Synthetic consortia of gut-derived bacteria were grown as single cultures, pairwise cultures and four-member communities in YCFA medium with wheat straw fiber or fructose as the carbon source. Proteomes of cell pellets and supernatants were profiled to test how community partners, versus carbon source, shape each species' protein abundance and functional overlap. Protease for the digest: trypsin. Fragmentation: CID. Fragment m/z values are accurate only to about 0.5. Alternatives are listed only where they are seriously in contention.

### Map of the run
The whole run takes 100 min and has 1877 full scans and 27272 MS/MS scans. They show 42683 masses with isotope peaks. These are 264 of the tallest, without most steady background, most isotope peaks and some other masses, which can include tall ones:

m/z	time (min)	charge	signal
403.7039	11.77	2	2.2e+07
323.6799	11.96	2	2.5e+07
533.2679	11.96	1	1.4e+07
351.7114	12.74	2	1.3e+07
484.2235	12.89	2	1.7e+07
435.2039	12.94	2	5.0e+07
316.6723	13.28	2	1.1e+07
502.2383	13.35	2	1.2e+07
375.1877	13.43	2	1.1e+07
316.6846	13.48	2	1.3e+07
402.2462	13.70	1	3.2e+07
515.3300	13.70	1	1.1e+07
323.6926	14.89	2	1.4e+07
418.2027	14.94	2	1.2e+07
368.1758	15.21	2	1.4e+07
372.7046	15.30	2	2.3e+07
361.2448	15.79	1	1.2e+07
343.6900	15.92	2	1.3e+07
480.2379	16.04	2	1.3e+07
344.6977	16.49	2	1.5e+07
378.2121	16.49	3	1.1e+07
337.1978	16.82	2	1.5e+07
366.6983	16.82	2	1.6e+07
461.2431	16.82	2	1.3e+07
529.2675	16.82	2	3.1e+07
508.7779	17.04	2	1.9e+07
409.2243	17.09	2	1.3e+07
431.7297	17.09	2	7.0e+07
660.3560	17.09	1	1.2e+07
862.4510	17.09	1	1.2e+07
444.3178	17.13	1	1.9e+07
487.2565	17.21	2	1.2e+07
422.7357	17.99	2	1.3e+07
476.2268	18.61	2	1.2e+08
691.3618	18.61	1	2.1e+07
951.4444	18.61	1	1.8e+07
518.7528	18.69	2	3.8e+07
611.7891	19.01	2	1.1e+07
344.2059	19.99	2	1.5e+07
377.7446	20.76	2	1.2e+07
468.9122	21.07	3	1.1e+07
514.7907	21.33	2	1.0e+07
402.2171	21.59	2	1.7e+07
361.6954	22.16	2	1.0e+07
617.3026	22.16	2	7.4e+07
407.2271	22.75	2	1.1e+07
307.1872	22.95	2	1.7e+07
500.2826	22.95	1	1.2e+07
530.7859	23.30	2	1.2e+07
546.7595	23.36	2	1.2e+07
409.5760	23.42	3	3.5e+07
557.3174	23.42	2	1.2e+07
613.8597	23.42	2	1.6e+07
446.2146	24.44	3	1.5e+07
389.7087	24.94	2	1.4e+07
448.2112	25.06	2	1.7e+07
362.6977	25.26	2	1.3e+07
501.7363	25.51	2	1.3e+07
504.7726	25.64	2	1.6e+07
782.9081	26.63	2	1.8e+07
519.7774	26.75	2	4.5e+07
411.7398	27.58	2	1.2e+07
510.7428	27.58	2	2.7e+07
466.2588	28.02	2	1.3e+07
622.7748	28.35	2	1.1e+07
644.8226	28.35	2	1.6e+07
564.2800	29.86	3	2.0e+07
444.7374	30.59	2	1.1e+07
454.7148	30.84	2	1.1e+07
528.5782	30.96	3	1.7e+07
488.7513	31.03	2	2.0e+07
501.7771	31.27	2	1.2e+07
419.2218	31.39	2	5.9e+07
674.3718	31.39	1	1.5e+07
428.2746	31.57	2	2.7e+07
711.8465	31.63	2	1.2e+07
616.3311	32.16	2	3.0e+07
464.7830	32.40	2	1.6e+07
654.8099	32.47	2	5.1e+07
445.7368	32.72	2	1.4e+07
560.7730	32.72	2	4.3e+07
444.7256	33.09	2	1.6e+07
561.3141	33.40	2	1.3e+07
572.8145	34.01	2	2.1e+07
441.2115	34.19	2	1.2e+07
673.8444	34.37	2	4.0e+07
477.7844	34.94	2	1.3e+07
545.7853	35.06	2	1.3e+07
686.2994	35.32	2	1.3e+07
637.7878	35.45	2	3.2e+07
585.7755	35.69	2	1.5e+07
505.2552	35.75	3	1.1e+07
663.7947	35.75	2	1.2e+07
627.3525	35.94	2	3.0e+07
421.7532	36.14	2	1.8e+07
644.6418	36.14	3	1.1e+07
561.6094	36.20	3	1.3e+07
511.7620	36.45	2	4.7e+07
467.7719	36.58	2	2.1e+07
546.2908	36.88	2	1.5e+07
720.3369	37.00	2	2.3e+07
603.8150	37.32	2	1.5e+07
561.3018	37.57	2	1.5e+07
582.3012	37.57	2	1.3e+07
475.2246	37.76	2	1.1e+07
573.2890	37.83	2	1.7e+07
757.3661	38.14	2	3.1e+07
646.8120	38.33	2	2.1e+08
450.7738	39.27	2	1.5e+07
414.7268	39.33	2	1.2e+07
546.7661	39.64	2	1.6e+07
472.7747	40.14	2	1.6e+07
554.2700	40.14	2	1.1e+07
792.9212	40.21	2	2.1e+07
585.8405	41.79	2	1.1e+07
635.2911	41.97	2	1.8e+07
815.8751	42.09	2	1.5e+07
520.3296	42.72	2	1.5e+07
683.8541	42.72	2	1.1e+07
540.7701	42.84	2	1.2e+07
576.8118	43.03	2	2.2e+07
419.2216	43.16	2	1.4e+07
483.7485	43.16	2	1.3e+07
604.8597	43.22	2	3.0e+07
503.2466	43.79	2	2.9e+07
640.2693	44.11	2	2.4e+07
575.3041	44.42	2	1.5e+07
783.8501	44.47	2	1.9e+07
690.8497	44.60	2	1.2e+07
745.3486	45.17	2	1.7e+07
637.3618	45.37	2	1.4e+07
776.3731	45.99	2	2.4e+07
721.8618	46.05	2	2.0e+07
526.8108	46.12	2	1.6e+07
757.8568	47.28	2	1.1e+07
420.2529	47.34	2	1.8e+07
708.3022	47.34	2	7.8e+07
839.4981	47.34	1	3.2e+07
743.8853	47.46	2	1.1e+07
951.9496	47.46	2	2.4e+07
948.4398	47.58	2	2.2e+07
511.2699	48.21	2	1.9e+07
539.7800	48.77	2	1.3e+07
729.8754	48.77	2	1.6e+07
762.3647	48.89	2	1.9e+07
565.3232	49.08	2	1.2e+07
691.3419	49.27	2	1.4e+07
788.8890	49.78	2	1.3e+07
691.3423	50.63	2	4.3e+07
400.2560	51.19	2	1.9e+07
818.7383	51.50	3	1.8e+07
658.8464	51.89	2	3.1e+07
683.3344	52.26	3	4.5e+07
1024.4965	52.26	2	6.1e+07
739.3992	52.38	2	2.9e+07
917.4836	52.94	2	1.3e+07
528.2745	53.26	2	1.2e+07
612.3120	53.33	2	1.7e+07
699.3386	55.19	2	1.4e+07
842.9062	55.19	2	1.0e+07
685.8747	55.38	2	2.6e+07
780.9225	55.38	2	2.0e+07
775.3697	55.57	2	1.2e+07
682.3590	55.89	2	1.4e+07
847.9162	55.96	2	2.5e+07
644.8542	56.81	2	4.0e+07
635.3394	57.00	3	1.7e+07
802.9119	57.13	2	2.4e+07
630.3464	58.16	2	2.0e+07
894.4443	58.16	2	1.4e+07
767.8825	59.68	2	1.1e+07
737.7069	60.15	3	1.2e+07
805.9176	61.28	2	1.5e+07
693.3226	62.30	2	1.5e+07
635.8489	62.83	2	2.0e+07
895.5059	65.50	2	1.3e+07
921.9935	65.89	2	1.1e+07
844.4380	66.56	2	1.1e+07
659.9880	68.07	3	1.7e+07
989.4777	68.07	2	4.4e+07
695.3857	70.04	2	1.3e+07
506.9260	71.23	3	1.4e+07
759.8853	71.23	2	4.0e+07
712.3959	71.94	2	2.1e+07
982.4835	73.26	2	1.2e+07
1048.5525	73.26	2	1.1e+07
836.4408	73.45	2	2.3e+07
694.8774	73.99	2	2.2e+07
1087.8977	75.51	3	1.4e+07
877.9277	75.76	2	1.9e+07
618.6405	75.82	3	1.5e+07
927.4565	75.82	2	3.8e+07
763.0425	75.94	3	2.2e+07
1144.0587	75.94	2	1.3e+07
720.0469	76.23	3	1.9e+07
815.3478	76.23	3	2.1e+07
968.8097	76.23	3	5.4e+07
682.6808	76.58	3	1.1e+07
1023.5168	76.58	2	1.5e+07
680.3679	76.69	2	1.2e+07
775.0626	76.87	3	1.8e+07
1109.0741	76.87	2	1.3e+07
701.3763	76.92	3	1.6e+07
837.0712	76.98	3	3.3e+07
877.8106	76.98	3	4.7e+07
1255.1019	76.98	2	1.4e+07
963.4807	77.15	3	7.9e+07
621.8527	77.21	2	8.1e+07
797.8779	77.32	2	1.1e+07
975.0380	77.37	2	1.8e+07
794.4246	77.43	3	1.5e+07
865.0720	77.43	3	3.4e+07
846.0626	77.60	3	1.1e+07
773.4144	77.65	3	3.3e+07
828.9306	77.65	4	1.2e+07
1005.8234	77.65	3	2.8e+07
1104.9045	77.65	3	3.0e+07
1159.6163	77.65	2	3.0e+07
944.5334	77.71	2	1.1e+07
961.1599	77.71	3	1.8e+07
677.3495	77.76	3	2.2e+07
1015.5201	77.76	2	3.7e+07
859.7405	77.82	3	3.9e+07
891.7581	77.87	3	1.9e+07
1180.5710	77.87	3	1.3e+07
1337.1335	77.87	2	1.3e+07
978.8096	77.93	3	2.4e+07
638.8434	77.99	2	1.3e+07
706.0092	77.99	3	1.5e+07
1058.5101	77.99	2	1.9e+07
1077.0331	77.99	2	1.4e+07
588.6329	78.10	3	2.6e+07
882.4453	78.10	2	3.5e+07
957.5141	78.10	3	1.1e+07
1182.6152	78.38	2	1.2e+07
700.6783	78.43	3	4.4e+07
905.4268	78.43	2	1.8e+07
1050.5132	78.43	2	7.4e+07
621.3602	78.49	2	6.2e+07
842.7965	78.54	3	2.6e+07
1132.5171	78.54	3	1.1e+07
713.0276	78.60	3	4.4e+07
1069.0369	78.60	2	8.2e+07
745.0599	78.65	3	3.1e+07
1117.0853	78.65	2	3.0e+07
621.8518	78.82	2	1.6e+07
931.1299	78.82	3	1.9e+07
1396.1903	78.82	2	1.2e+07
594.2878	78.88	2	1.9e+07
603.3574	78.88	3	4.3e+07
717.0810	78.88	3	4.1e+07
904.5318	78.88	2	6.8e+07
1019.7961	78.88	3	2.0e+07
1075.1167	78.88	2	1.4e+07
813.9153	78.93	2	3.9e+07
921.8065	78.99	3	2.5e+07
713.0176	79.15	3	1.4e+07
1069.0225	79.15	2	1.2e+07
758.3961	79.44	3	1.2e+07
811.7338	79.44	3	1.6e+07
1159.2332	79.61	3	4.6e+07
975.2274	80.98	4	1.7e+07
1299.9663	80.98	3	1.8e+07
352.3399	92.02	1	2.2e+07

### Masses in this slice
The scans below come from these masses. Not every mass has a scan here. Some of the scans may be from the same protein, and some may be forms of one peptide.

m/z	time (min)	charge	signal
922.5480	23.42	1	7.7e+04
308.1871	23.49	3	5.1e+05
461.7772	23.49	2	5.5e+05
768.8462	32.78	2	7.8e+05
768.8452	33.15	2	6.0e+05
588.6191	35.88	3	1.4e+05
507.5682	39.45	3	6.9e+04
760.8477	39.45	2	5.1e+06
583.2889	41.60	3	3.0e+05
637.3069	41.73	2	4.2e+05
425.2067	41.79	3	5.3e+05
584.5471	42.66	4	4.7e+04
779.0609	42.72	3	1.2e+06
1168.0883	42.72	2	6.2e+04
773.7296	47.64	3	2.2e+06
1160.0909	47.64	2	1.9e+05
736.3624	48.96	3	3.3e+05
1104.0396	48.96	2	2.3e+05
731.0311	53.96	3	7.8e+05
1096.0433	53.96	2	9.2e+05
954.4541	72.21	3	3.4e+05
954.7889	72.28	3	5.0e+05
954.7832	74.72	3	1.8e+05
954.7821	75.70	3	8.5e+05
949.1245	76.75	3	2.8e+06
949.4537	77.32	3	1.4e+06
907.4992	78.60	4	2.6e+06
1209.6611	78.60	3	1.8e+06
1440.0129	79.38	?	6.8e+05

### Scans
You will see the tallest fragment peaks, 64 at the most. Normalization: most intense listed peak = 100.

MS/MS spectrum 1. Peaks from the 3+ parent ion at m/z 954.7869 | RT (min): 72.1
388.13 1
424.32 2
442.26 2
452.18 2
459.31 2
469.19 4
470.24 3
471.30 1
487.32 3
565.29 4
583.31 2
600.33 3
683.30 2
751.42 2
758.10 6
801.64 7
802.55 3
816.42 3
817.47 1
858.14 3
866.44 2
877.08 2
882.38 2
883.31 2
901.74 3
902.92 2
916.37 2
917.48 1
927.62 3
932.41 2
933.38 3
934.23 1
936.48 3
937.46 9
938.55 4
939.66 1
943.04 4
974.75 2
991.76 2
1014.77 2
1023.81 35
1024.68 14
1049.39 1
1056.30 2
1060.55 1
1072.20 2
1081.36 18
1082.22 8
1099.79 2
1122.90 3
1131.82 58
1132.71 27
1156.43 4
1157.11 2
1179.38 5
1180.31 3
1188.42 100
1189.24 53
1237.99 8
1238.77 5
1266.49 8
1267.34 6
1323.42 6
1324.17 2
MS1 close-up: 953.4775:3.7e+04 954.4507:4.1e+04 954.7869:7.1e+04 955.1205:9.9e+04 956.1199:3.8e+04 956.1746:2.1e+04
Annotated peaks: y5 565.29, y7 +AD 751.42, y9 +AD 937.46, y14(2+) 758.10, y15(2+) +S 801.64, y16(2+) +L 858.14, y17(2+) +S 901.74, y19(2+) +PF 1023.81, y20(2+) +D 1081.36, y21(2+) +T 1131.82, y22(2+) +I 1188.42, y24(2+) +GV 1266.49, b5 487.32, b6 +I 600.33, b8 +TD 816.42, b6-17 583.31, b8 iso1 817.47, y9 iso1 938.55
Top hit: SENGVITDPFSLSPEHTLADADSLM(ox)AK picked at isotope +1
Certainty: 0.98
Other contenders: -
From: Inosine-5'-monophosphate dehydrogenase (guaB, A0A1M6F4A8, Butyrivibrio fibrisolvens)

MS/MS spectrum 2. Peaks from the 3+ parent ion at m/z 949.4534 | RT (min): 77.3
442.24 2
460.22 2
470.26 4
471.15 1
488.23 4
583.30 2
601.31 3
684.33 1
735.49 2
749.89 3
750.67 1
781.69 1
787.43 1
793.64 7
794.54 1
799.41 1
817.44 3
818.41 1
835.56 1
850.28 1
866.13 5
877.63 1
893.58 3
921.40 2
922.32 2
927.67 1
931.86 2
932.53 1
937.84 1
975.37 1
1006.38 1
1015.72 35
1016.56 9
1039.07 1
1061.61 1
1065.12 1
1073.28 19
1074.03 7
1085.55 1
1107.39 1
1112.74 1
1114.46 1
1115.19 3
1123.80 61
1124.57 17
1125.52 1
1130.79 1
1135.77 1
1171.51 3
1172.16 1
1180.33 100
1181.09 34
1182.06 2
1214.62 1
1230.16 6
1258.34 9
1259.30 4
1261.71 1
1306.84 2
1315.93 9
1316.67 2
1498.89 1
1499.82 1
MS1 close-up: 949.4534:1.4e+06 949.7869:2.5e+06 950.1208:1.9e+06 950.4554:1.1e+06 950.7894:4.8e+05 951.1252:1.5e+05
Annotated peaks: y9 921.40, y14(2+) 749.89, y15(2+) +S 793.64, y17(2+) +SL 893.58, y19(2+) +PF 1015.72, y20(2+) +D 1073.28, y21(2+) +T 1123.80, y22(2+) +I 1180.33, y24(2+) +GV 1258.34, y25(2+) +N(deam) 1315.93, b5 488.23, b6 +I 601.31, b8 +TD 817.44, b5-18 470.26, a5 460.22, b5-18 iso1 471.15, b8 iso1 818.41, y9 iso1 922.32
Top hit: SEN(deam)GVITDPFSLSPEHTLADADSLMAK
Certainty: 0.90
Other contenders: -
From: Inosine-5'-monophosphate dehydrogenase (guaB, A0A1M6F4A8, Butyrivibrio fibrisolvens)

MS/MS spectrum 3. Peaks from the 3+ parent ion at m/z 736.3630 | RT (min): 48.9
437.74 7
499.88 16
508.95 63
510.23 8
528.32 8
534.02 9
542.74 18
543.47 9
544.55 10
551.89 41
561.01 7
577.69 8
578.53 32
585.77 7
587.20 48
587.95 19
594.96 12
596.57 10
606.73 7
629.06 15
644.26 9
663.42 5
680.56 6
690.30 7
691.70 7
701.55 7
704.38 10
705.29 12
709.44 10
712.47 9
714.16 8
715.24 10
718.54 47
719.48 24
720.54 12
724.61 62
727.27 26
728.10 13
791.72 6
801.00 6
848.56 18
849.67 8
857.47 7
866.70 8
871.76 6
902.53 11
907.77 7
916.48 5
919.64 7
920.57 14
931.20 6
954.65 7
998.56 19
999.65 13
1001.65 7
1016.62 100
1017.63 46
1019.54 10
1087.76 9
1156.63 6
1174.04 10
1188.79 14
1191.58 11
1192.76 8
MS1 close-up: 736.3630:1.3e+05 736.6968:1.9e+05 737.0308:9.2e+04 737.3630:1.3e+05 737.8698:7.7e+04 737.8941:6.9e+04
Annotated peaks: y6 690.30, y8 +GT 848.56, y9 +A 919.64, y10 +P 1016.62, y10(2+) 508.95, y11 +A 1087.76, y11(2+) 544.55, y12 +T 1188.79, y12(2+) 594.96, y18(2+) 916.48, b8 920.57, b9 +V 1019.54, b10(2+) +T 561.01, b11 +A 1191.58, b11(2+) 596.57, b13(2+) +PA 680.56, b18(2+) 931.20, b9-18 1001.65, b10-18(2+) 551.89, b16-18(2+) 801.00, b8-18 or y9-17 902.53, y8 iso1 849.67, y10 iso1 1017.63, b11 iso1 1192.76
Top hit: EVM(ox)TSENLVTAPAGTTLEEAK
Certainty: 0.90
Other contenders: -
From: Inosine-5'-monophosphate dehydrogenase (guaB, A0A1M6F4A8, Butyrivibrio fibrisolvens)

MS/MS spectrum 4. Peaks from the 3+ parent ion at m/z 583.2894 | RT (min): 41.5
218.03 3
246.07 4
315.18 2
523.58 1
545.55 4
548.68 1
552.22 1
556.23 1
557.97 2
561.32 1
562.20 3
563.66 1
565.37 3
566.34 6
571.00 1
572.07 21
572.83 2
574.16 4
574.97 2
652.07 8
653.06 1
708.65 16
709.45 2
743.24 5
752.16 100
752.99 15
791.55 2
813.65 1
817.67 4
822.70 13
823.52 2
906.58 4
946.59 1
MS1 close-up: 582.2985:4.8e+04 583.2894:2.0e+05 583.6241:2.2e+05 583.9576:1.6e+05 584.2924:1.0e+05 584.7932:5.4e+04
Annotated peaks: y11(2+) 652.07, y12(2+) +I 708.65, y14(2+) +MS 817.67, a2 218.03, b10-18(2+) or b10-17(2+) 572.07, y13(2+) or b13(2+) 752.16
Top hit: NMSIEQQAEEVDKVK
Certainty: 0.99
Other contenders: -
From: Inosine-5'-monophosphate dehydrogenase (guaB, A0A1M6F4A8, Butyrivibrio fibrisolvens)

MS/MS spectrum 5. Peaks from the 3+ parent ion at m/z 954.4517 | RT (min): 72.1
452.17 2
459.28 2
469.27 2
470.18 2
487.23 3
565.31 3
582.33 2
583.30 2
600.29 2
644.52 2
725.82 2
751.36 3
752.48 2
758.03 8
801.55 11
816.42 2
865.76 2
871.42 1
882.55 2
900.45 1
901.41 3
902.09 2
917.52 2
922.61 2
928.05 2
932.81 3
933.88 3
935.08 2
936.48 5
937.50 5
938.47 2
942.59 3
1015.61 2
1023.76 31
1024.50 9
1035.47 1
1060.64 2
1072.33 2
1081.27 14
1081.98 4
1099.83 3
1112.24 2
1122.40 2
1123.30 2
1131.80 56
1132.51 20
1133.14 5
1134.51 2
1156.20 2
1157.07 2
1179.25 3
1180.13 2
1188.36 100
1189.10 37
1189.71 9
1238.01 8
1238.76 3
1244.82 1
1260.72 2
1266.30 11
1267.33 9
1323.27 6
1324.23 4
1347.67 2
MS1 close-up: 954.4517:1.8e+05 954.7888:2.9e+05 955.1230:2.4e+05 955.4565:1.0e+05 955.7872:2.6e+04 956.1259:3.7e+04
Compared with scan 2, this peptide measures about 14.99 Da heavier. Moved by the same mass, divided by the ion's charge: that scan's y15(2+) to 801.55, y17(2+) to 901.41, y20(2+) to 1081.27, y21(2+) to 1131.80, y24(2+) to 1266.30.
Annotated peaks: y5 565.31, y7 +AD 751.36, y14(2+) 758.03, y15(2+) +S 801.55, y17(2+) +SL 901.41, y19(2+) +PF 1023.76, y20(2+) +D 1081.27, y21(2+) +T 1131.80, y22(2+) +I 1188.36, y24(2+) +GV 1266.30, b5 487.23, b6 +I 600.29, b8 +TD 816.42, y22-18(2+) 1179.25, b5-17 470.18
Top hit: SENGVITDPFSLSPEHTLADADSLM(ox)AK
Certainty: 0.99
Other contenders: -
From: Inosine-5'-monophosphate dehydrogenase (guaB, A0A1M6F4A8, Butyrivibrio fibrisolvens)

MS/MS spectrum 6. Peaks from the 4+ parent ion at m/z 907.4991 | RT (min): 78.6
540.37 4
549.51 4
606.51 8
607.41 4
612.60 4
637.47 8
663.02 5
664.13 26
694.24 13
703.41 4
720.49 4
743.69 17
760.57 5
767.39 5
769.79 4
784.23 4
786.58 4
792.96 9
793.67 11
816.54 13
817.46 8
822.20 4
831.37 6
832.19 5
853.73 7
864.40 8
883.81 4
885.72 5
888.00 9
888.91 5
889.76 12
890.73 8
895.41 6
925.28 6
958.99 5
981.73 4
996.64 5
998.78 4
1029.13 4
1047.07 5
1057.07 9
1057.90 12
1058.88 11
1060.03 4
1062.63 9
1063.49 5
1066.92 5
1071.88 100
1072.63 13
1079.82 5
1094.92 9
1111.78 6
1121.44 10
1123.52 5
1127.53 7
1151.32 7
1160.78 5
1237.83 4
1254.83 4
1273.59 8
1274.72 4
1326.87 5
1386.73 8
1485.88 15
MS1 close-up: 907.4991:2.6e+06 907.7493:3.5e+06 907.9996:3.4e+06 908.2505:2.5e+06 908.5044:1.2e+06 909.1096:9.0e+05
Annotated peaks: y7 760.57, y12 1326.87, y12(2+) 664.13, y17(2+) 958.99, y19(2+) +PQ 1071.88, y20(2+) +V 1121.44, b8 831.37, b12 1273.59, b13 +L 1386.73, b14 +V 1485.88, b20(2+) 1094.92, b21(2+) +I 1151.32, y19-18(2+) 1062.63, b12 iso1 1274.72
Top hit: IIGEGITFDDVLLVPQYSQVIPNQVQLGTQLTK
Certainty: 0.90
Other contenders: -
From: Inosine-5'-monophosphate dehydrogenase (guaB, A0A1M6F4A8, Butyrivibrio fibrisolvens)

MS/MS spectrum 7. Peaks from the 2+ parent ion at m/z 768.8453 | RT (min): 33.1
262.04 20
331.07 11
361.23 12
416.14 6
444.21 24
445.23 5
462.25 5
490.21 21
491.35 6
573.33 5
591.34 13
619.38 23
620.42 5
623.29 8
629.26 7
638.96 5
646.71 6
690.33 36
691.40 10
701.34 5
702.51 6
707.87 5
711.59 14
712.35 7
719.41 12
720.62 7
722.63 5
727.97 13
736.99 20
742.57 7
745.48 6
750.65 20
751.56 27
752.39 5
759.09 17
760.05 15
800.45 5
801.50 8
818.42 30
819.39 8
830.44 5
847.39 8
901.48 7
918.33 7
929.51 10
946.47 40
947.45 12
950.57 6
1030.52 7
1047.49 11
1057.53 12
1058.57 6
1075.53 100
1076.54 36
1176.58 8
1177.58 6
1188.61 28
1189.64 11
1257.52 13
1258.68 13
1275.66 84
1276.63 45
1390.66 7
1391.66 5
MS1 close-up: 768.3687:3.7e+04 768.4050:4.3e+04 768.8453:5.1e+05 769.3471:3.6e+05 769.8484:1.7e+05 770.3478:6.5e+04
Annotated peaks: y3 +VDK 361.23, y4 +E 490.21, y5 +E 619.38, y6 +A 690.33, y7 +Q 818.42, y8 +Q 946.47, y9 +E 1075.53, y10 +I 1188.61, y11 +S 1275.66, b4 462.25, b5 +E 591.34, b6 +Q 719.41, b7 +Q 847.39, b8 +A 918.33, b9 +E 1047.49, b10 +E 1176.58, b12 +VD 1390.66, y7-18 800.45, y7-17 801.50, y8-17 929.51, y9-18 1057.53, b3-18 331.07, b4-18 444.21, b5-18 573.33, b6-18 701.34, b7-17 830.44, b8-17 901.48, b9-17 1030.52, b11-18 1257.52, b2 or y2 262.04, y11-17 or b11-17 1258.68, y4 iso1 491.35, y5 iso1 620.42, y6 iso1 691.40, y7 iso1 819.39, y8 iso1 947.45, y9 iso1 1076.54, b10 iso1 1177.58, y10 iso1 1189.64, y11 iso1 1276.63, b12 iso1 1391.66
Top hit: NM(ox)SIEQQAEEVDK
Certainty: 0.99
Other contenders: -
From: Inosine-5'-monophosphate dehydrogenase (guaB, A0A1M6F4A8, Butyrivibrio fibrisolvens)

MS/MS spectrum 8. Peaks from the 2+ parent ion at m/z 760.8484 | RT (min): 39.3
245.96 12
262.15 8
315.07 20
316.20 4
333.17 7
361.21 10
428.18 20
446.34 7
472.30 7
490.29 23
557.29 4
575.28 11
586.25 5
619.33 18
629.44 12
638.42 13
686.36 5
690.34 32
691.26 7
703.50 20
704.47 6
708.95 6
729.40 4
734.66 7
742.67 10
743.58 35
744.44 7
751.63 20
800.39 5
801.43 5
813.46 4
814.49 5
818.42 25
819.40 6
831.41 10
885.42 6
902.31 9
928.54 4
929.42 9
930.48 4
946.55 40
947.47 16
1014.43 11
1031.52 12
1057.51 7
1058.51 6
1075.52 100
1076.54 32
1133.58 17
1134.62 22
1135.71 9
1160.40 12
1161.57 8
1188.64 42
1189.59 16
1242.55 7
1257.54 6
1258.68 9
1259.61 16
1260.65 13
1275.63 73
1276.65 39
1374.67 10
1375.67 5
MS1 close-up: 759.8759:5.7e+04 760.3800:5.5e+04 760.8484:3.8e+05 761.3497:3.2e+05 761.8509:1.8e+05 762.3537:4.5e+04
Against scan 7, the neutral mass is about 15.99 Da lighter. Shared peaks include that scan's y4, y5, y6, y7, y8, y9, y10 and y11. Moved by the same mass: scan 7's b4 to 446.34, b5 to 575.28, b7 to 831.41, b8 to 902.31, b9 to 1031.52.
Annotated peaks: y2 +DK 262.15, y3 +V 361.21, y4 +E 490.29, y5 +E 619.33, y6 +A 690.34, y7 +Q 818.42, y8 +Q 946.55, y9 +E 1075.52, y10 +I 1188.64, y11 +S 1275.63, y11(2+) 638.42, b3 +NMS 333.17, b4 +I 446.34, b5 +E 575.28, b7 +QQ 831.41, b8 +A 902.31, b9 +E 1031.52, b10 +E 1160.40, b11 +V 1259.61, b12 +D 1374.67, y4-18 472.30, y7-18 800.39, y8-18 928.54, y8-17 929.42, y9-18 1057.51, y11-18 1257.54, y11-17 1258.68, y11-18(2+) 629.44, b3-18 315.07, b4-18 428.18, b5-18 557.29, b6-17 686.36, b7-18 813.46, b7-17 814.49, b8-17 885.42, b9-17 1014.43, b11-17 1242.55, y6 iso1 691.26, y7 iso1 819.40, y8-17 iso1 930.48, y8 iso1 947.47, y9 iso1 1076.54, b10 iso1 1161.57, y10 iso1 1189.59, b11 iso1 1260.65, y11 iso1 1276.65, b12 iso1 1375.67
Top hit: NMSIEQQAEEVDK
Certainty: 0.99
Other contenders: -
From: Inosine-5'-monophosphate dehydrogenase (guaB, A0A1M6F4A8, Butyrivibrio fibrisolvens)

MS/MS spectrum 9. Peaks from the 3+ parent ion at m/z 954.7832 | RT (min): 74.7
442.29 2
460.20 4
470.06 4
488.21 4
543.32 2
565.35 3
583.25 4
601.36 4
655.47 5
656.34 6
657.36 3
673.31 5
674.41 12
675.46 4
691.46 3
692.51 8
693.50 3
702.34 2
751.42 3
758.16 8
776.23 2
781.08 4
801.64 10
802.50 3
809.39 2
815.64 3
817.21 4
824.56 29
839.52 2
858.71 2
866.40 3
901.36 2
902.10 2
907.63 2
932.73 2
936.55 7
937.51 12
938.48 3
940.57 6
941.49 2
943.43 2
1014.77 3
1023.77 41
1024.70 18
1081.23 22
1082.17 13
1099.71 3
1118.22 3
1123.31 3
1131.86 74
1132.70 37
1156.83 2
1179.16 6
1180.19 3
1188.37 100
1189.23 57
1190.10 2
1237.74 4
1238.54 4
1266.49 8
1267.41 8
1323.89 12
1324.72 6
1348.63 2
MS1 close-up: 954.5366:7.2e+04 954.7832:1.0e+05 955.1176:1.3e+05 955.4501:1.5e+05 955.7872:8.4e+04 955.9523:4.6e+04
Compared with scan 5, this peptide measures about 0.99 Da heavier. Shared peaks include that scan's y14(2+), y15(2+), y17(2+), y19(2+), y20(2+), y21(2+), y22(2+) and y24(2+).
Annotated peaks: y5 565.35, y7 +AD 751.42, y8 +D 866.40, y9 +A 937.51, y14(2+) 758.16, y15(2+) +S 801.64, y17(2+) +SL 901.36, y19(2+) +PF 1023.77, y20(2+) +D 1081.23, y21(2+) +T 1131.86, y22(2+) +I 1188.37, y23(2+) +V 1237.74, y24(2+) +G 1266.49, y25(2+) +N(deam) 1323.89, b5 488.21, b6 +I 601.36, b7 +T 702.34, b8 +D 817.21, b13 1348.63, b6-18 583.25, a7 674.41, y9 iso1 938.48
Top hit: SEN(deam)GVITDPFSLSPEHTLADADSLM(ox)AK
Certainty: 0.90
Other contenders: -
From: Inosine-5'-monophosphate dehydrogenase (guaB, A0A1M6F4A8, Butyrivibrio fibrisolvens)

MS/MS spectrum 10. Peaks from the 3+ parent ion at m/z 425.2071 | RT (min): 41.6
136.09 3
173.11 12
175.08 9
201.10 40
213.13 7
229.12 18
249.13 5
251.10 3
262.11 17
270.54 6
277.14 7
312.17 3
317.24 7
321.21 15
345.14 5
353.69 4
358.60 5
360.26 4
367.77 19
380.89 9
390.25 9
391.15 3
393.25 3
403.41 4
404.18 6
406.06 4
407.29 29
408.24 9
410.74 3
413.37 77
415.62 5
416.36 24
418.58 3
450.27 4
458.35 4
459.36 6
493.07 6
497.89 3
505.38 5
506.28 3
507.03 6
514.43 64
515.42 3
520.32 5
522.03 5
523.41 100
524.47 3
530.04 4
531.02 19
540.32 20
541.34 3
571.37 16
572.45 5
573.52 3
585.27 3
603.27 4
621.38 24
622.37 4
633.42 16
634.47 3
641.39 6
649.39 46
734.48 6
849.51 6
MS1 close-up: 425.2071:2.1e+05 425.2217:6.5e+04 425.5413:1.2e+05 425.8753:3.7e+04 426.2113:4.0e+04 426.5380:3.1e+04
Annotated peaks: y1 +R 175.08, y2 +S 262.11, y4 +DY 540.32, y5 +T 641.39, y5(2+) 321.21, y7(2+) +FE 459.36, y8(2+) +K 523.41, b2 +DL 229.12, b5 +KFE 633.42, b5(2+) 317.24, b6 +T 734.48, b6(2+) 367.77, b7 +D 849.51, y3-18 407.29, y8-18(2+) 514.43, b7-18(2+) 416.36, a2 201.10, Imm-Y 136.09, y3-18 iso1 408.24, y4 iso1 541.34, b5 iso1 634.47
Top hit: DLKFETDYSR
Certainty: 0.99
Other contenders: -
From: Inosine-5'-monophosphate dehydrogenase (guaB, A0A1M6F4A8, Butyrivibrio fibrisolvens)

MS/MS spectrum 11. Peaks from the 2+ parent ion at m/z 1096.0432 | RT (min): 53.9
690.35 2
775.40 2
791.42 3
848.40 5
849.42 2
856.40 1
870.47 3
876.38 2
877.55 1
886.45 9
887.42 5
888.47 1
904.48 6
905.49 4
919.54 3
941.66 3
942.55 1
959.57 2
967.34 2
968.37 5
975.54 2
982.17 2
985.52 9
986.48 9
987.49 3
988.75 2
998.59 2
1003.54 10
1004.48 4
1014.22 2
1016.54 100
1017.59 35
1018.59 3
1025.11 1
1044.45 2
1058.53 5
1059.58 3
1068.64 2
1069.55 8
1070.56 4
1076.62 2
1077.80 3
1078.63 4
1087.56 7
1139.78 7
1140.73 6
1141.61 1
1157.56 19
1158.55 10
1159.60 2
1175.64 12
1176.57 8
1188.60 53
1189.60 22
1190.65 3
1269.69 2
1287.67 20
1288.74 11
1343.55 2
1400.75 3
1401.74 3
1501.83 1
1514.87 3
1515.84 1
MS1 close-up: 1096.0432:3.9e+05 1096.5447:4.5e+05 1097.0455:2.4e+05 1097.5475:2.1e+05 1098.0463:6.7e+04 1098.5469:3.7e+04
Relative to scan 3, the neutral mass is about 16.00 Da lighter. Recurring here: scan 3's y6, y8, y9, y10 and y12. Moved by the same mass: that scan's b8 to 904.48, b9 to 1003.54, b11 to 1175.64.
Annotated peaks: y6 690.35, y8 +GT 848.40, y9 +A 919.54, y10 +P 1016.54, y12 +TA 1188.60, y13 +V 1287.67, y15 +NL 1514.87, b8 904.48, b9 +V 1003.54, b11 +TA 1175.64, y10-18 998.59, y11-18 1069.55, b8-18 886.45, b9-18 985.52, b9-17 986.48, b11-18 1157.56, a8 876.38, a9 975.54, a10 1076.62, y8 iso1 849.42, b8 iso1 905.49, b9-17 iso1 987.49, b9 iso1 1004.48, y10 iso1 1017.59, b11 iso1 1176.57, y12 iso1 1189.60, y13 iso1 1288.74, y15 iso1 1515.84
Top hit: EVMTSENLVTAPAGTTLEEAK
Certainty: 0.99
Other contenders: -
From: Inosine-5'-monophosphate dehydrogenase (guaB, A0A1M6F4A8, Butyrivibrio fibrisolvens)

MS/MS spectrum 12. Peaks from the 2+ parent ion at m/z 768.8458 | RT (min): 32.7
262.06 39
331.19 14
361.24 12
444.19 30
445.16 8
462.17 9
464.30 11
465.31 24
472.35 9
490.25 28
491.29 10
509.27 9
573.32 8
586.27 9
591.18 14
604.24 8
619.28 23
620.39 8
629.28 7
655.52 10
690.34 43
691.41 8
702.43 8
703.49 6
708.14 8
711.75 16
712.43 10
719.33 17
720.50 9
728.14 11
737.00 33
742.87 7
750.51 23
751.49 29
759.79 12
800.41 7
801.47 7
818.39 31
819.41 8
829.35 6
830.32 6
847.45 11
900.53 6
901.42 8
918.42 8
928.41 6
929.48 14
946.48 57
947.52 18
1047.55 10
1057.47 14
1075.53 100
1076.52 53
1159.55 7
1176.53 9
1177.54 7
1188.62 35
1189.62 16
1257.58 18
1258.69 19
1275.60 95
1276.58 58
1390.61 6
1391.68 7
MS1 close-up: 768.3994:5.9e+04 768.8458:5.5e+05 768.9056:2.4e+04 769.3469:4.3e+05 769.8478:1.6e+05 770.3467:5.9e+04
The same precursor as scan 7 and at about the same time. Shared peaks include scan 7's y4, y5, y6, y7, y8, y9, y10 and y11.
Annotated peaks: y3 +VDK 361.24, y4 +E 490.25, y5 +E 619.28, y6 +A 690.34, y7 +Q 818.39, y8 +Q 946.48, y9 +E 1075.53, y10 +I 1188.62, y11 +S 1275.60, y12(2+) +M(ox) 711.75, b4 462.17, b5 +E 591.18, b6 +Q 719.33, b7 +Q 847.45, b8 +A 918.42, b9 +E 1047.55, b10 +E 1176.53, b12 +VD 1390.61, y7-18 800.41, y8-18 928.41, y8-17 929.48, y9-18 1057.47, y11-18(2+) 629.28, b3-18 331.19, b4-18 444.19, b5-18 573.32, b7-18 829.35, b8-18 900.53, b8-17 901.42, b10-17 1159.55, b2 or y2 262.06, b11-18 or y11-18 1257.58, p-18(2+) 759.79, y4 iso1 491.29, y5 iso1 620.39, b6 iso1 720.50, y8 iso1 947.52, y9 iso1 1076.52, b10 iso1 1177.54, y10 iso1 1189.62, y11 iso1 1276.58
Top hit: NM(ox)SIEQQAEEVDK
Certainty: 0.99
Other contenders: -
From: Inosine-5'-monophosphate dehydrogenase (guaB, A0A1M6F4A8, Butyrivibrio fibrisolvens)

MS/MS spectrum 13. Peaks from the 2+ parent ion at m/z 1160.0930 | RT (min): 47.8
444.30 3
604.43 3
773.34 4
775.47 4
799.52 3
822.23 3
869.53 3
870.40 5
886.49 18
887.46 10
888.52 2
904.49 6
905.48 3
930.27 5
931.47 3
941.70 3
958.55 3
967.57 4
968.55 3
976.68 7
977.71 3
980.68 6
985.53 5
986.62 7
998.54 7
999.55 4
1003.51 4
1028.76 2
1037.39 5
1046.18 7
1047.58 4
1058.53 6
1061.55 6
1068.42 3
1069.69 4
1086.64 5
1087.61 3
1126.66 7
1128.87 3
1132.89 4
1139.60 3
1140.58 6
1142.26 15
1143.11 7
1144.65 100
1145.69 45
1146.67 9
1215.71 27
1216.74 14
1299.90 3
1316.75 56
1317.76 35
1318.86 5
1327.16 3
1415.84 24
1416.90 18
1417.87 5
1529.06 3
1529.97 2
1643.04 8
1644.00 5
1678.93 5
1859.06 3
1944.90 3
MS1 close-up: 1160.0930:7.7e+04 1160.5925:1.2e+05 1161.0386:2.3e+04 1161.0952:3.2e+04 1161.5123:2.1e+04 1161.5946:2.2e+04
Relative to scan 11, the neutral mass is about 128.10 Da heavier. Recurring here: scan 11's b8 and b9. Moved by the same mass: scan 11's y8 to 976.68 (y9 here), y9 to 1047.58 (y10 here), y10 to 1144.65 (y11 here), y12 to 1316.75 (y13 here), y13 to 1415.84 (y14 here).
Annotated peaks: y5 604.43, y9 976.68, y10 +A 1047.58, y11 +P 1144.65, y12 +A 1215.71, y13 +T 1316.75, y14 +V 1415.84, y15 +L 1529.06, y16 +N 1643.04, y16(2+) 822.23, y18 +SE 1859.06, y18(2+) 930.27, y19(2+) +T 980.68, y20(2+) +M 1046.18, b8 904.49, b9 +V 1003.51, y9-18 958.55, y11-18 1126.66, b7-18 773.34, b8-18 886.49, b9-18 985.53, b9-17 986.62, b8 iso1 905.48, y9 iso1 977.71, y11 iso1 1145.69, y12 iso1 1216.74, y13 iso1 1317.76, y14 iso1 1416.90, y15 iso1 1529.97, y16 iso1 1644.00
Top hit: EVMTSENLVTAPAGTTLEEAKK
Certainty: 0.99
Other contenders: -
From: Inosine-5'-monophosphate dehydrogenase (guaB, A0A1M6F4A8, Butyrivibrio fibrisolvens)

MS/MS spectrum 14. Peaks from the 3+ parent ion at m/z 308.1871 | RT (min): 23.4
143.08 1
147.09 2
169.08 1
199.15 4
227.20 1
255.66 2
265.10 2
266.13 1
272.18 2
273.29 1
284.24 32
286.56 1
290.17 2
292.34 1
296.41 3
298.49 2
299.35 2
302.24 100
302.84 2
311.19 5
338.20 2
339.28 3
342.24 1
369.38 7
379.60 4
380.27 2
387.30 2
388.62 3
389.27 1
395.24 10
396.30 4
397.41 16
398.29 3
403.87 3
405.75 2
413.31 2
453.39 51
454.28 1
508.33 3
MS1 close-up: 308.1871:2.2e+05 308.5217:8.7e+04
Annotated peaks: y2 +HK 284.24, y3 +I 397.41, y7(2+) 369.38, b5-18 395.24, b6-18 508.33, b7-18(2+) 311.19, p-18(3+) 302.24, y3 iso1 398.29
Top hit: QGGIGIIHK
Certainty: 0.99
Other contenders: -
From: Inosine-5'-monophosphate dehydrogenase (guaB, A0A1M6F4A8, Butyrivibrio fibrisolvens)

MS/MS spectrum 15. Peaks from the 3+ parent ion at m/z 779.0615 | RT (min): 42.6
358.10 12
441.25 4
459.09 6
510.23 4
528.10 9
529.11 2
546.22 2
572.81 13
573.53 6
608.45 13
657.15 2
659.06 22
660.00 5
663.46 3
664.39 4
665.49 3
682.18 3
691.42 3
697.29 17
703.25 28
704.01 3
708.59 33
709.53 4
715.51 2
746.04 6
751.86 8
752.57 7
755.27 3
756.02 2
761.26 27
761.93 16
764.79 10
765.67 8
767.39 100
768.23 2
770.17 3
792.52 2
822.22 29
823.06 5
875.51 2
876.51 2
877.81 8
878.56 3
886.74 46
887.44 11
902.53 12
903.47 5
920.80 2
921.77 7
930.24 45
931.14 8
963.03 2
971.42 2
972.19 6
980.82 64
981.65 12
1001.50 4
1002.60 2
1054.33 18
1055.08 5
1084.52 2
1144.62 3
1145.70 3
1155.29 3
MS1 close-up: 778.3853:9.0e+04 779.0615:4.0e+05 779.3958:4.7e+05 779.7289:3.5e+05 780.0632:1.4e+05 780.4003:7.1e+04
Against scan 13, this peptide measures about 15.99 Da heavier. Shared peaks include that scan's y11, y16(2+), y18(2+) and y19(2+). Moved by the same mass, divided by the ion's charge: that scan's y20(2+) to 1054.33.
Annotated peaks: y11 1144.62, y11(2+) 572.81, y12(2+) +A 608.45, y13(2+) +T 659.06, y14(2+) +V 708.59, y15(2+) +L 764.79, y16(2+) +N 822.22, y17(2+) +E 886.74, y18(2+) +S 930.24, y19(2+) +T 980.82, y20(2+) +M(ox) 1054.33, y20(3+) 703.25, b3-18 358.10, b9-18 1001.50, y8-17 or b8-18 902.53, b9-18 iso1 1002.60
Top hit: EVM(ox)TSENLVTAPAGTTLEEAKK
Certainty: 0.90
Other contenders: -
From: Inosine-5'-monophosphate dehydrogenase (guaB, A0A1M6F4A8, Butyrivibrio fibrisolvens)

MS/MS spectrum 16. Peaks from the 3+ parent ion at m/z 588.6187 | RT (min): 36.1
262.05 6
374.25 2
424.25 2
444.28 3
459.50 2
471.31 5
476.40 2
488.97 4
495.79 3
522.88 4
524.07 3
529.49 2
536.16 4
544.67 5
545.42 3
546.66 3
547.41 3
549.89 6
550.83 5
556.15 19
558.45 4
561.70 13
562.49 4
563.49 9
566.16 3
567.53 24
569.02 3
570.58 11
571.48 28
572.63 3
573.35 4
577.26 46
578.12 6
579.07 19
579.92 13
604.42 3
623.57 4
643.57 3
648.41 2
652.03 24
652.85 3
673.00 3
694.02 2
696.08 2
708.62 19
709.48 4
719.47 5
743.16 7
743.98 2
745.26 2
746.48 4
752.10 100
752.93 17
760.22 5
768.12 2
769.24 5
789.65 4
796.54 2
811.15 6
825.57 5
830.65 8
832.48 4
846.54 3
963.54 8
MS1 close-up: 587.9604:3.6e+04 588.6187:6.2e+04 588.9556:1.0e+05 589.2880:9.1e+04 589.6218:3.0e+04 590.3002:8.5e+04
Annotated peaks: y3 +KVK 374.25, y7 846.54, y11(2+) 652.03, y12(2+) +I 708.62, y13(2+) +S 752.10, b2 +NM(ox) 262.05, y4-18 471.31, y5-17 571.48, y5-17 iso1 572.63
Top hit: NM(ox)SIEQQAEEVDKVK
Certainty: 0.99
Other contenders: -
From: Inosine-5'-monophosphate dehydrogenase (guaB, A0A1M6F4A8, Butyrivibrio fibrisolvens)

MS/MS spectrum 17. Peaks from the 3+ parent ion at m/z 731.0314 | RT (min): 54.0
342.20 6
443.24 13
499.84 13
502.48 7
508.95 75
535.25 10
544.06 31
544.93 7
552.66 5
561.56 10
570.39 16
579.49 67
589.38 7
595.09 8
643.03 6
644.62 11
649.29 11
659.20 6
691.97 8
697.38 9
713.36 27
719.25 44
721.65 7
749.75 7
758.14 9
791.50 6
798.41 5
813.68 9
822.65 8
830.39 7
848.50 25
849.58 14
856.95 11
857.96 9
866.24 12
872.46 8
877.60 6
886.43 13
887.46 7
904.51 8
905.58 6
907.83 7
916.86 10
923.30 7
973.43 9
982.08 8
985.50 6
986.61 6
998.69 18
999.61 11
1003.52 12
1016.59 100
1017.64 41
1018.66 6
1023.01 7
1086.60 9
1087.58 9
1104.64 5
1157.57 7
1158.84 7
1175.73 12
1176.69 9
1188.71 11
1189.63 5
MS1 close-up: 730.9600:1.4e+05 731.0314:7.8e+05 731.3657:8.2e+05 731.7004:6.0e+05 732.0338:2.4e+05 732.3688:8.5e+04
Same neutral mass as scan 11, at another charge and at about the same time. The peaks in common include that scan's b8, b9, b11, y8, y10 and y12.
Annotated peaks: y5 589.38, y7 +TT 791.50, y8 +G 848.50, y10 +PA 1016.59, y10(2+) 508.95, y12 +TA 1188.71, y12(2+) 595.09, y13(2+) +V 644.62, y15(2+) +NL 758.14, y16(2+) +E 822.65, y17(2+) +S 866.24, y18(2+) +T 916.86, y19(2+) +M 982.08, b8 904.51, b9 +V 1003.52, b10 +T 1104.64, b11 +A 1175.73, y8-18 830.39, y10-18(2+) 499.84, y16-18(2+) 813.68, y17-18(2+) 856.95, b3-18 342.20, b4-18 443.24, b8-18 886.43, b9-18 985.50, b10-18 1086.60, b11-18 1157.57, b11-18(2+) 579.49, a6 649.29, b10-18(2+) or y11(2+) 544.06, y8 iso1 849.58, b8 iso1 905.58, y10 iso1 1017.64, b11 iso1 1176.69, y12 iso1 1189.63
Top hit: EVMTSENLVTAPAGTTLEEAK
Certainty: 0.99
Other contenders: -
From: Inosine-5'-monophosphate dehydrogenase (guaB, A0A1M6F4A8, Butyrivibrio fibrisolvens)

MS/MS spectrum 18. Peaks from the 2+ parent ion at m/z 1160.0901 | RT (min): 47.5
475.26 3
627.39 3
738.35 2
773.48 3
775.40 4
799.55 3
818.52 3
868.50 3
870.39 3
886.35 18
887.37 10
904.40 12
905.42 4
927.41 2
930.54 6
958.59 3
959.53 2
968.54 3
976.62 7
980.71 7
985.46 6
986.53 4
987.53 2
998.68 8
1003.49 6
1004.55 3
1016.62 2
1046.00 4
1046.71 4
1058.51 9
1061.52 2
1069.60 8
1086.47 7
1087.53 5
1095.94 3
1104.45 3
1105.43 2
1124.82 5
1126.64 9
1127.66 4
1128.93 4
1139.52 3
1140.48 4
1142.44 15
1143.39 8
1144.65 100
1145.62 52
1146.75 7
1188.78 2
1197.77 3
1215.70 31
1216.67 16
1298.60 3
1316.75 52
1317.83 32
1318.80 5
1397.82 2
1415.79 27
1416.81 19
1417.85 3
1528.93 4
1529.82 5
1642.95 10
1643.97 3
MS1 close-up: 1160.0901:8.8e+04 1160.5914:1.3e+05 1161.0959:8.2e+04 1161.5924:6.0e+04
Same precursor as scan 13 and at about the same time. Recurring here: scan 13's y9, y11, y12, y13, y14, y15, y16 and y19(2+).
Annotated peaks: y4 475.26, y7 +TLE 818.52, y9 +GT 976.62, y11 +PA 1144.65, y12 +A 1215.70, y13 +T 1316.75, y14 +V 1415.79, y15 +L 1528.93, y16 +N 1642.95, y19(2+) +TSE 980.71, b8 904.40, b9 +V 1003.49, b10 +T 1104.45, y9-18 958.59, y11-18 1126.64, y12-18 1197.77, y14-18 1397.82, b7-18 773.48, b8-18 886.35, b9-18 985.46, b10-18 1086.47, b8 iso1 905.42, b9 iso1 1004.55, b10 iso1 1105.43, y11 iso1 1145.62, y12 iso1 1216.67, y13 iso1 1317.83, y14 iso1 1416.81, y15 iso1 1529.82, y16 iso1 1643.97
Top hit: EVMTSENLVTAPAGTTLEEAKK
Certainty: 0.99
Other contenders: -
From: Inosine-5'-monophosphate dehydrogenase (guaB, A0A1M6F4A8, Butyrivibrio fibrisolvens)

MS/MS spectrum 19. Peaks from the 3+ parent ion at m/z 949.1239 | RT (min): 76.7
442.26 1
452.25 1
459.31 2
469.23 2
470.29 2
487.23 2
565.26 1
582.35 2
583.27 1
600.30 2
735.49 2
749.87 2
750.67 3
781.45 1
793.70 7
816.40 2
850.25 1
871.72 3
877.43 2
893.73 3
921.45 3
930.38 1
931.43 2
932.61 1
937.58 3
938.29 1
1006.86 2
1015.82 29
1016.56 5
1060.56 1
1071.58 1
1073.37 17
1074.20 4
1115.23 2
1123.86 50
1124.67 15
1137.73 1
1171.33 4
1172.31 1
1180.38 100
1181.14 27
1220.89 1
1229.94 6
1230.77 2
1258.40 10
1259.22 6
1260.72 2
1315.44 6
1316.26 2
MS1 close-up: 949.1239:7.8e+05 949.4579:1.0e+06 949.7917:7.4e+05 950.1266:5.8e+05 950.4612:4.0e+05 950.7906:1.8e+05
Against scan 2, the neutral mass is about 0.99 Da lighter. Shared peaks include scan 2's y15(2+), y17(2+), y19(2+), y20(2+), y21(2+), y22(2+), y24(2+) and y25(2+).
Annotated peaks: y9 921.45, y15(2+) 793.70, y17(2+) +SL 893.73, y19(2+) +PF 1015.82, y20(2+) +D 1073.37, y21(2+) +T 1123.86, y22(2+) +I 1180.38, y23(2+) +V 1229.94, y24(2+) +G 1258.40, y25(2+) +N 1315.44, b5 487.23, b8 +ITD 816.40, y10-18 1016.56, b5-17 470.29, b6-18 582.35
Top hit: SENGVITDPFSLSPEHTLADADSLMAK
Certainty: 0.99
Other contenders: -
From: Inosine-5'-monophosphate dehydrogenase (guaB, A0A1M6F4A8, Butyrivibrio fibrisolvens)

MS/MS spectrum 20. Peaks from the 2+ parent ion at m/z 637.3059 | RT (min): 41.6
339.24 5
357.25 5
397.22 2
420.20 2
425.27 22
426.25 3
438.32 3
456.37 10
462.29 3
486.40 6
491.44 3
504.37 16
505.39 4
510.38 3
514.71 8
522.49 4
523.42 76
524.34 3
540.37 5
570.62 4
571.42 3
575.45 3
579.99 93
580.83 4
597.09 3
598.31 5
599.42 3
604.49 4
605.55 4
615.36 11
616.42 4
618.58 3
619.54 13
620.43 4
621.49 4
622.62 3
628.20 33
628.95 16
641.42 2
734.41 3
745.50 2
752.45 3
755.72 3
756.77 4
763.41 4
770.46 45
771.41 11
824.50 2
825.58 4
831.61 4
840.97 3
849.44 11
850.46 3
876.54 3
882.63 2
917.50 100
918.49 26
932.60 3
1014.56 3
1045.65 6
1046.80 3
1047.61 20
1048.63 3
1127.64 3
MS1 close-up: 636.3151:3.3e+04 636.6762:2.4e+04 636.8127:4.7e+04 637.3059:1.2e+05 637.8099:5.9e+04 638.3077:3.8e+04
The same neutral mass as scan 10, at another charge and at about the same time. Recurring here: scan 10's b6, b7, y4, y5 and y8(2+).
Annotated peaks: y3 +YSR 425.27, y4 +D 540.37, y5 +T 641.42, y6 +E 770.46, y7 +F 917.50, y8 +K 1045.65, y8(2+) 523.42, y9(2+) +L 579.99, b3 +DLK 357.25, b4 +F 504.37, b6 +ET 734.41, b7 +D 849.44, y6-18 752.45, b3-18 339.24, b4-18 486.40, b5-18 615.36, p-18(2+) 628.20, y3 iso1 426.25, b4 iso1 505.39, y6 iso1 771.41, b7 iso1 850.46, y7 iso1 918.49, y8 iso1 1046.80
Top hit: DLKFETDYSR
Certainty: 0.99
Other contenders: -
From: Inosine-5'-monophosphate dehydrogenase (guaB, A0A1M6F4A8, Butyrivibrio fibrisolvens)

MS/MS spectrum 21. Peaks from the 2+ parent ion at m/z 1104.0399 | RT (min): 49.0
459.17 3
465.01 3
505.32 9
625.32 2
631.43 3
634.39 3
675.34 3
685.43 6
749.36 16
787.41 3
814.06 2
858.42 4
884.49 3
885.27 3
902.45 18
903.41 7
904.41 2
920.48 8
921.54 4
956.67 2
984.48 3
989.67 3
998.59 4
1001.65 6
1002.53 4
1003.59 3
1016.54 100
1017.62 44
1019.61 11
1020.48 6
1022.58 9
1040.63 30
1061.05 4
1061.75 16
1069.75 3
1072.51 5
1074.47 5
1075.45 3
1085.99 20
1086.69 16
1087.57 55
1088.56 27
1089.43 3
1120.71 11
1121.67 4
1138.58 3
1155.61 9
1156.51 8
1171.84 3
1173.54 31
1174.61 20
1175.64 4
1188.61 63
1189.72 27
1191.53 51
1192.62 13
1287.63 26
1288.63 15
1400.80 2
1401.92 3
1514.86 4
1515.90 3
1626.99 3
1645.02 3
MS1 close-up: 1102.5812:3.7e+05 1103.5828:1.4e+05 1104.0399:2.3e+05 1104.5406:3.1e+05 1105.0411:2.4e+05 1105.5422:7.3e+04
The same neutral mass as scan 3, in a different charge state and at about the same time. Recurring here: that scan's b8, b9, b11, y10, y11 and y12.
Annotated peaks: y10 1016.54, y11 +A 1087.57, y12 +T 1188.61, y13 +V 1287.63, y14 +L 1400.80, y15 +N 1514.86, b8 920.48, b9 +V 1019.61, b10 +T 1120.71, b11 +A 1191.53, b12 +P 1288.63, y10-18 998.59, b4-18 459.17, b6-18 675.34, b11-18 1173.54, b8-18 or y9-17 902.45, b8 iso1 921.54, y10 iso1 1017.62, b9 iso1 1020.48, y11 iso1 1088.56, b10 iso1 1121.67, b11-18 iso1 1174.61, y12 iso1 1189.72, b11 iso1 1192.62, y15 iso1 1515.90
Top hit: EVM(ox)TSENLVTAPAGTTLEEAK
Certainty: 0.90
Other contenders: -
From: Inosine-5'-monophosphate dehydrogenase (guaB, A0A1M6F4A8, Butyrivibrio fibrisolvens)

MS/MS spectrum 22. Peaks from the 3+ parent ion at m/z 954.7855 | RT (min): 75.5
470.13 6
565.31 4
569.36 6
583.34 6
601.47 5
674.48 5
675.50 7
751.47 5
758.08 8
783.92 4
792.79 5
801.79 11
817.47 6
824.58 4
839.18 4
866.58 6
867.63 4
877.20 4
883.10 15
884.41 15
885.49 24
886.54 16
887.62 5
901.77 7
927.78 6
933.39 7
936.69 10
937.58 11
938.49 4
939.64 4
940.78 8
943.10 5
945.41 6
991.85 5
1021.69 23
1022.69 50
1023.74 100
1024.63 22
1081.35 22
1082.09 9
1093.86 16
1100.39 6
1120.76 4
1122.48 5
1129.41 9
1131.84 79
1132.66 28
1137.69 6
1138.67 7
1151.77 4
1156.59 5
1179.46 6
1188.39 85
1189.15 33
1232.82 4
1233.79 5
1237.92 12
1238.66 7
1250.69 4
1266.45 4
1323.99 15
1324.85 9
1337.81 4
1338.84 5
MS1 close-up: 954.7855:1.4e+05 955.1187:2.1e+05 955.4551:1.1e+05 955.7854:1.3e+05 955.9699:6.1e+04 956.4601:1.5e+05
The same precursor as scan 9. Shared peaks include scan 9's y14(2+), y15(2+), y19(2+), y20(2+), y21(2+), y22(2+), y23(2+) and y25(2+).
Annotated peaks: y5 565.31, y7 +AD 751.47, y8 +D 866.58, y9 +A 937.58, y14(2+) 758.08, y15(2+) +S 801.79, y19(2+) 1023.74, y20(2+) +D 1081.35, y21(2+) +T 1131.84, y22(2+) +I 1188.39, y23(2+) +V 1237.92, y25(2+) +N(deam)G 1323.99, y25(3+) 883.10, b8 817.47, b5-18 470.13, b6-18 583.34, y9 iso1 938.49
Top hit: SEN(deam)GVITDPFSLSPEHTLADADSLM(ox)AK
Certainty: 0.55
Other contenders: -
From: Inosine-5'-monophosphate dehydrogenase (guaB, A0A1M6F4A8, Butyrivibrio fibrisolvens), if the peptide is right

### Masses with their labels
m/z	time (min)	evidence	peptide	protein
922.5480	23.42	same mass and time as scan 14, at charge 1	QGGIGIIHK	guaB
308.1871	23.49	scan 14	QGGIGIIHK	guaB
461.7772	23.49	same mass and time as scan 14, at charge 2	QGGIGIIHK	guaB
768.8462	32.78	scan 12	NM(ox)SIEQQAEEVDK	guaB
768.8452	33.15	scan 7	NM(ox)SIEQQAEEVDK	guaB
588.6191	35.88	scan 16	NM(ox)SIEQQAEEVDKVK	guaB
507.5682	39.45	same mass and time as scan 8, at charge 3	NMSIEQQAEEVDK	guaB
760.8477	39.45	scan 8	NMSIEQQAEEVDK	guaB
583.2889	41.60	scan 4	NMSIEQQAEEVDKVK	guaB
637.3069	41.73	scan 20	DLKFETDYSR	guaB
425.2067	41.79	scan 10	DLKFETDYSR	guaB
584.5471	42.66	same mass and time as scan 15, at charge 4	EVM(ox)TSENLVTAPAGTTLEEAKK	guaB
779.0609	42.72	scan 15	EVM(ox)TSENLVTAPAGTTLEEAKK	guaB
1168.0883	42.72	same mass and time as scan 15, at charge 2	EVM(ox)TSENLVTAPAGTTLEEAKK	guaB
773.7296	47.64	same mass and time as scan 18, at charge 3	EVMTSENLVTAPAGTTLEEAKK	guaB
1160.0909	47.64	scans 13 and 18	EVMTSENLVTAPAGTTLEEAKK	guaB
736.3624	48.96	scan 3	EVM(ox)TSENLVTAPAGTTLEEAK	guaB
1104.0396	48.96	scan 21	EVM(ox)TSENLVTAPAGTTLEEAK	guaB
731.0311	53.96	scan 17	EVMTSENLVTAPAGTTLEEAK	guaB
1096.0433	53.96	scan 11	EVMTSENLVTAPAGTTLEEAK	guaB
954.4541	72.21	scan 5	SENGVITDPFSLSPEHTLADADSLM(ox)AK	guaB
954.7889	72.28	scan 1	SENGVITDPFSLSPEHTLADADSLM(ox)AK picked at isotope +1	guaB
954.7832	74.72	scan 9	SEN(deam)GVITDPFSLSPEHTLADADSLM(ox)AK	guaB
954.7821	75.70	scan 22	SEN(deam)GVITDPFSLSPEHTLADADSLM(ox)AK (uncertain)	guaB, if the peptide is right
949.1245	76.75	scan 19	SENGVITDPFSLSPEHTLADADSLMAK	guaB
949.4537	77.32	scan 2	SEN(deam)GVITDPFSLSPEHTLADADSLMAK	guaB
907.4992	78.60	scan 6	IIGEGITFDDVLLVPQYSQVIPNQVQLGTQLTK	guaB
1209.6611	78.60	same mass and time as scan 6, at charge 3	IIGEGITFDDVLLVPQYSQVIPNQVQLGTQLTK	guaB
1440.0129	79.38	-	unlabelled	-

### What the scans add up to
- Scans 1, 2, 3, 4, 5, 6, 7, 8, 9, 10, 11, 12, 13, 14, 15, 16, 17, 18, 19, 20 and 21: 8 peptides of Inosine-5'-monophosphate dehydrogenase (guaB, A0A1M6F4A8, Butyrivibrio fibrisolvens). These scans cover residues 4-36, 64-87, 89-115, 137-146 and 150-171 of its 485 residues. Scan 22 may belong here too.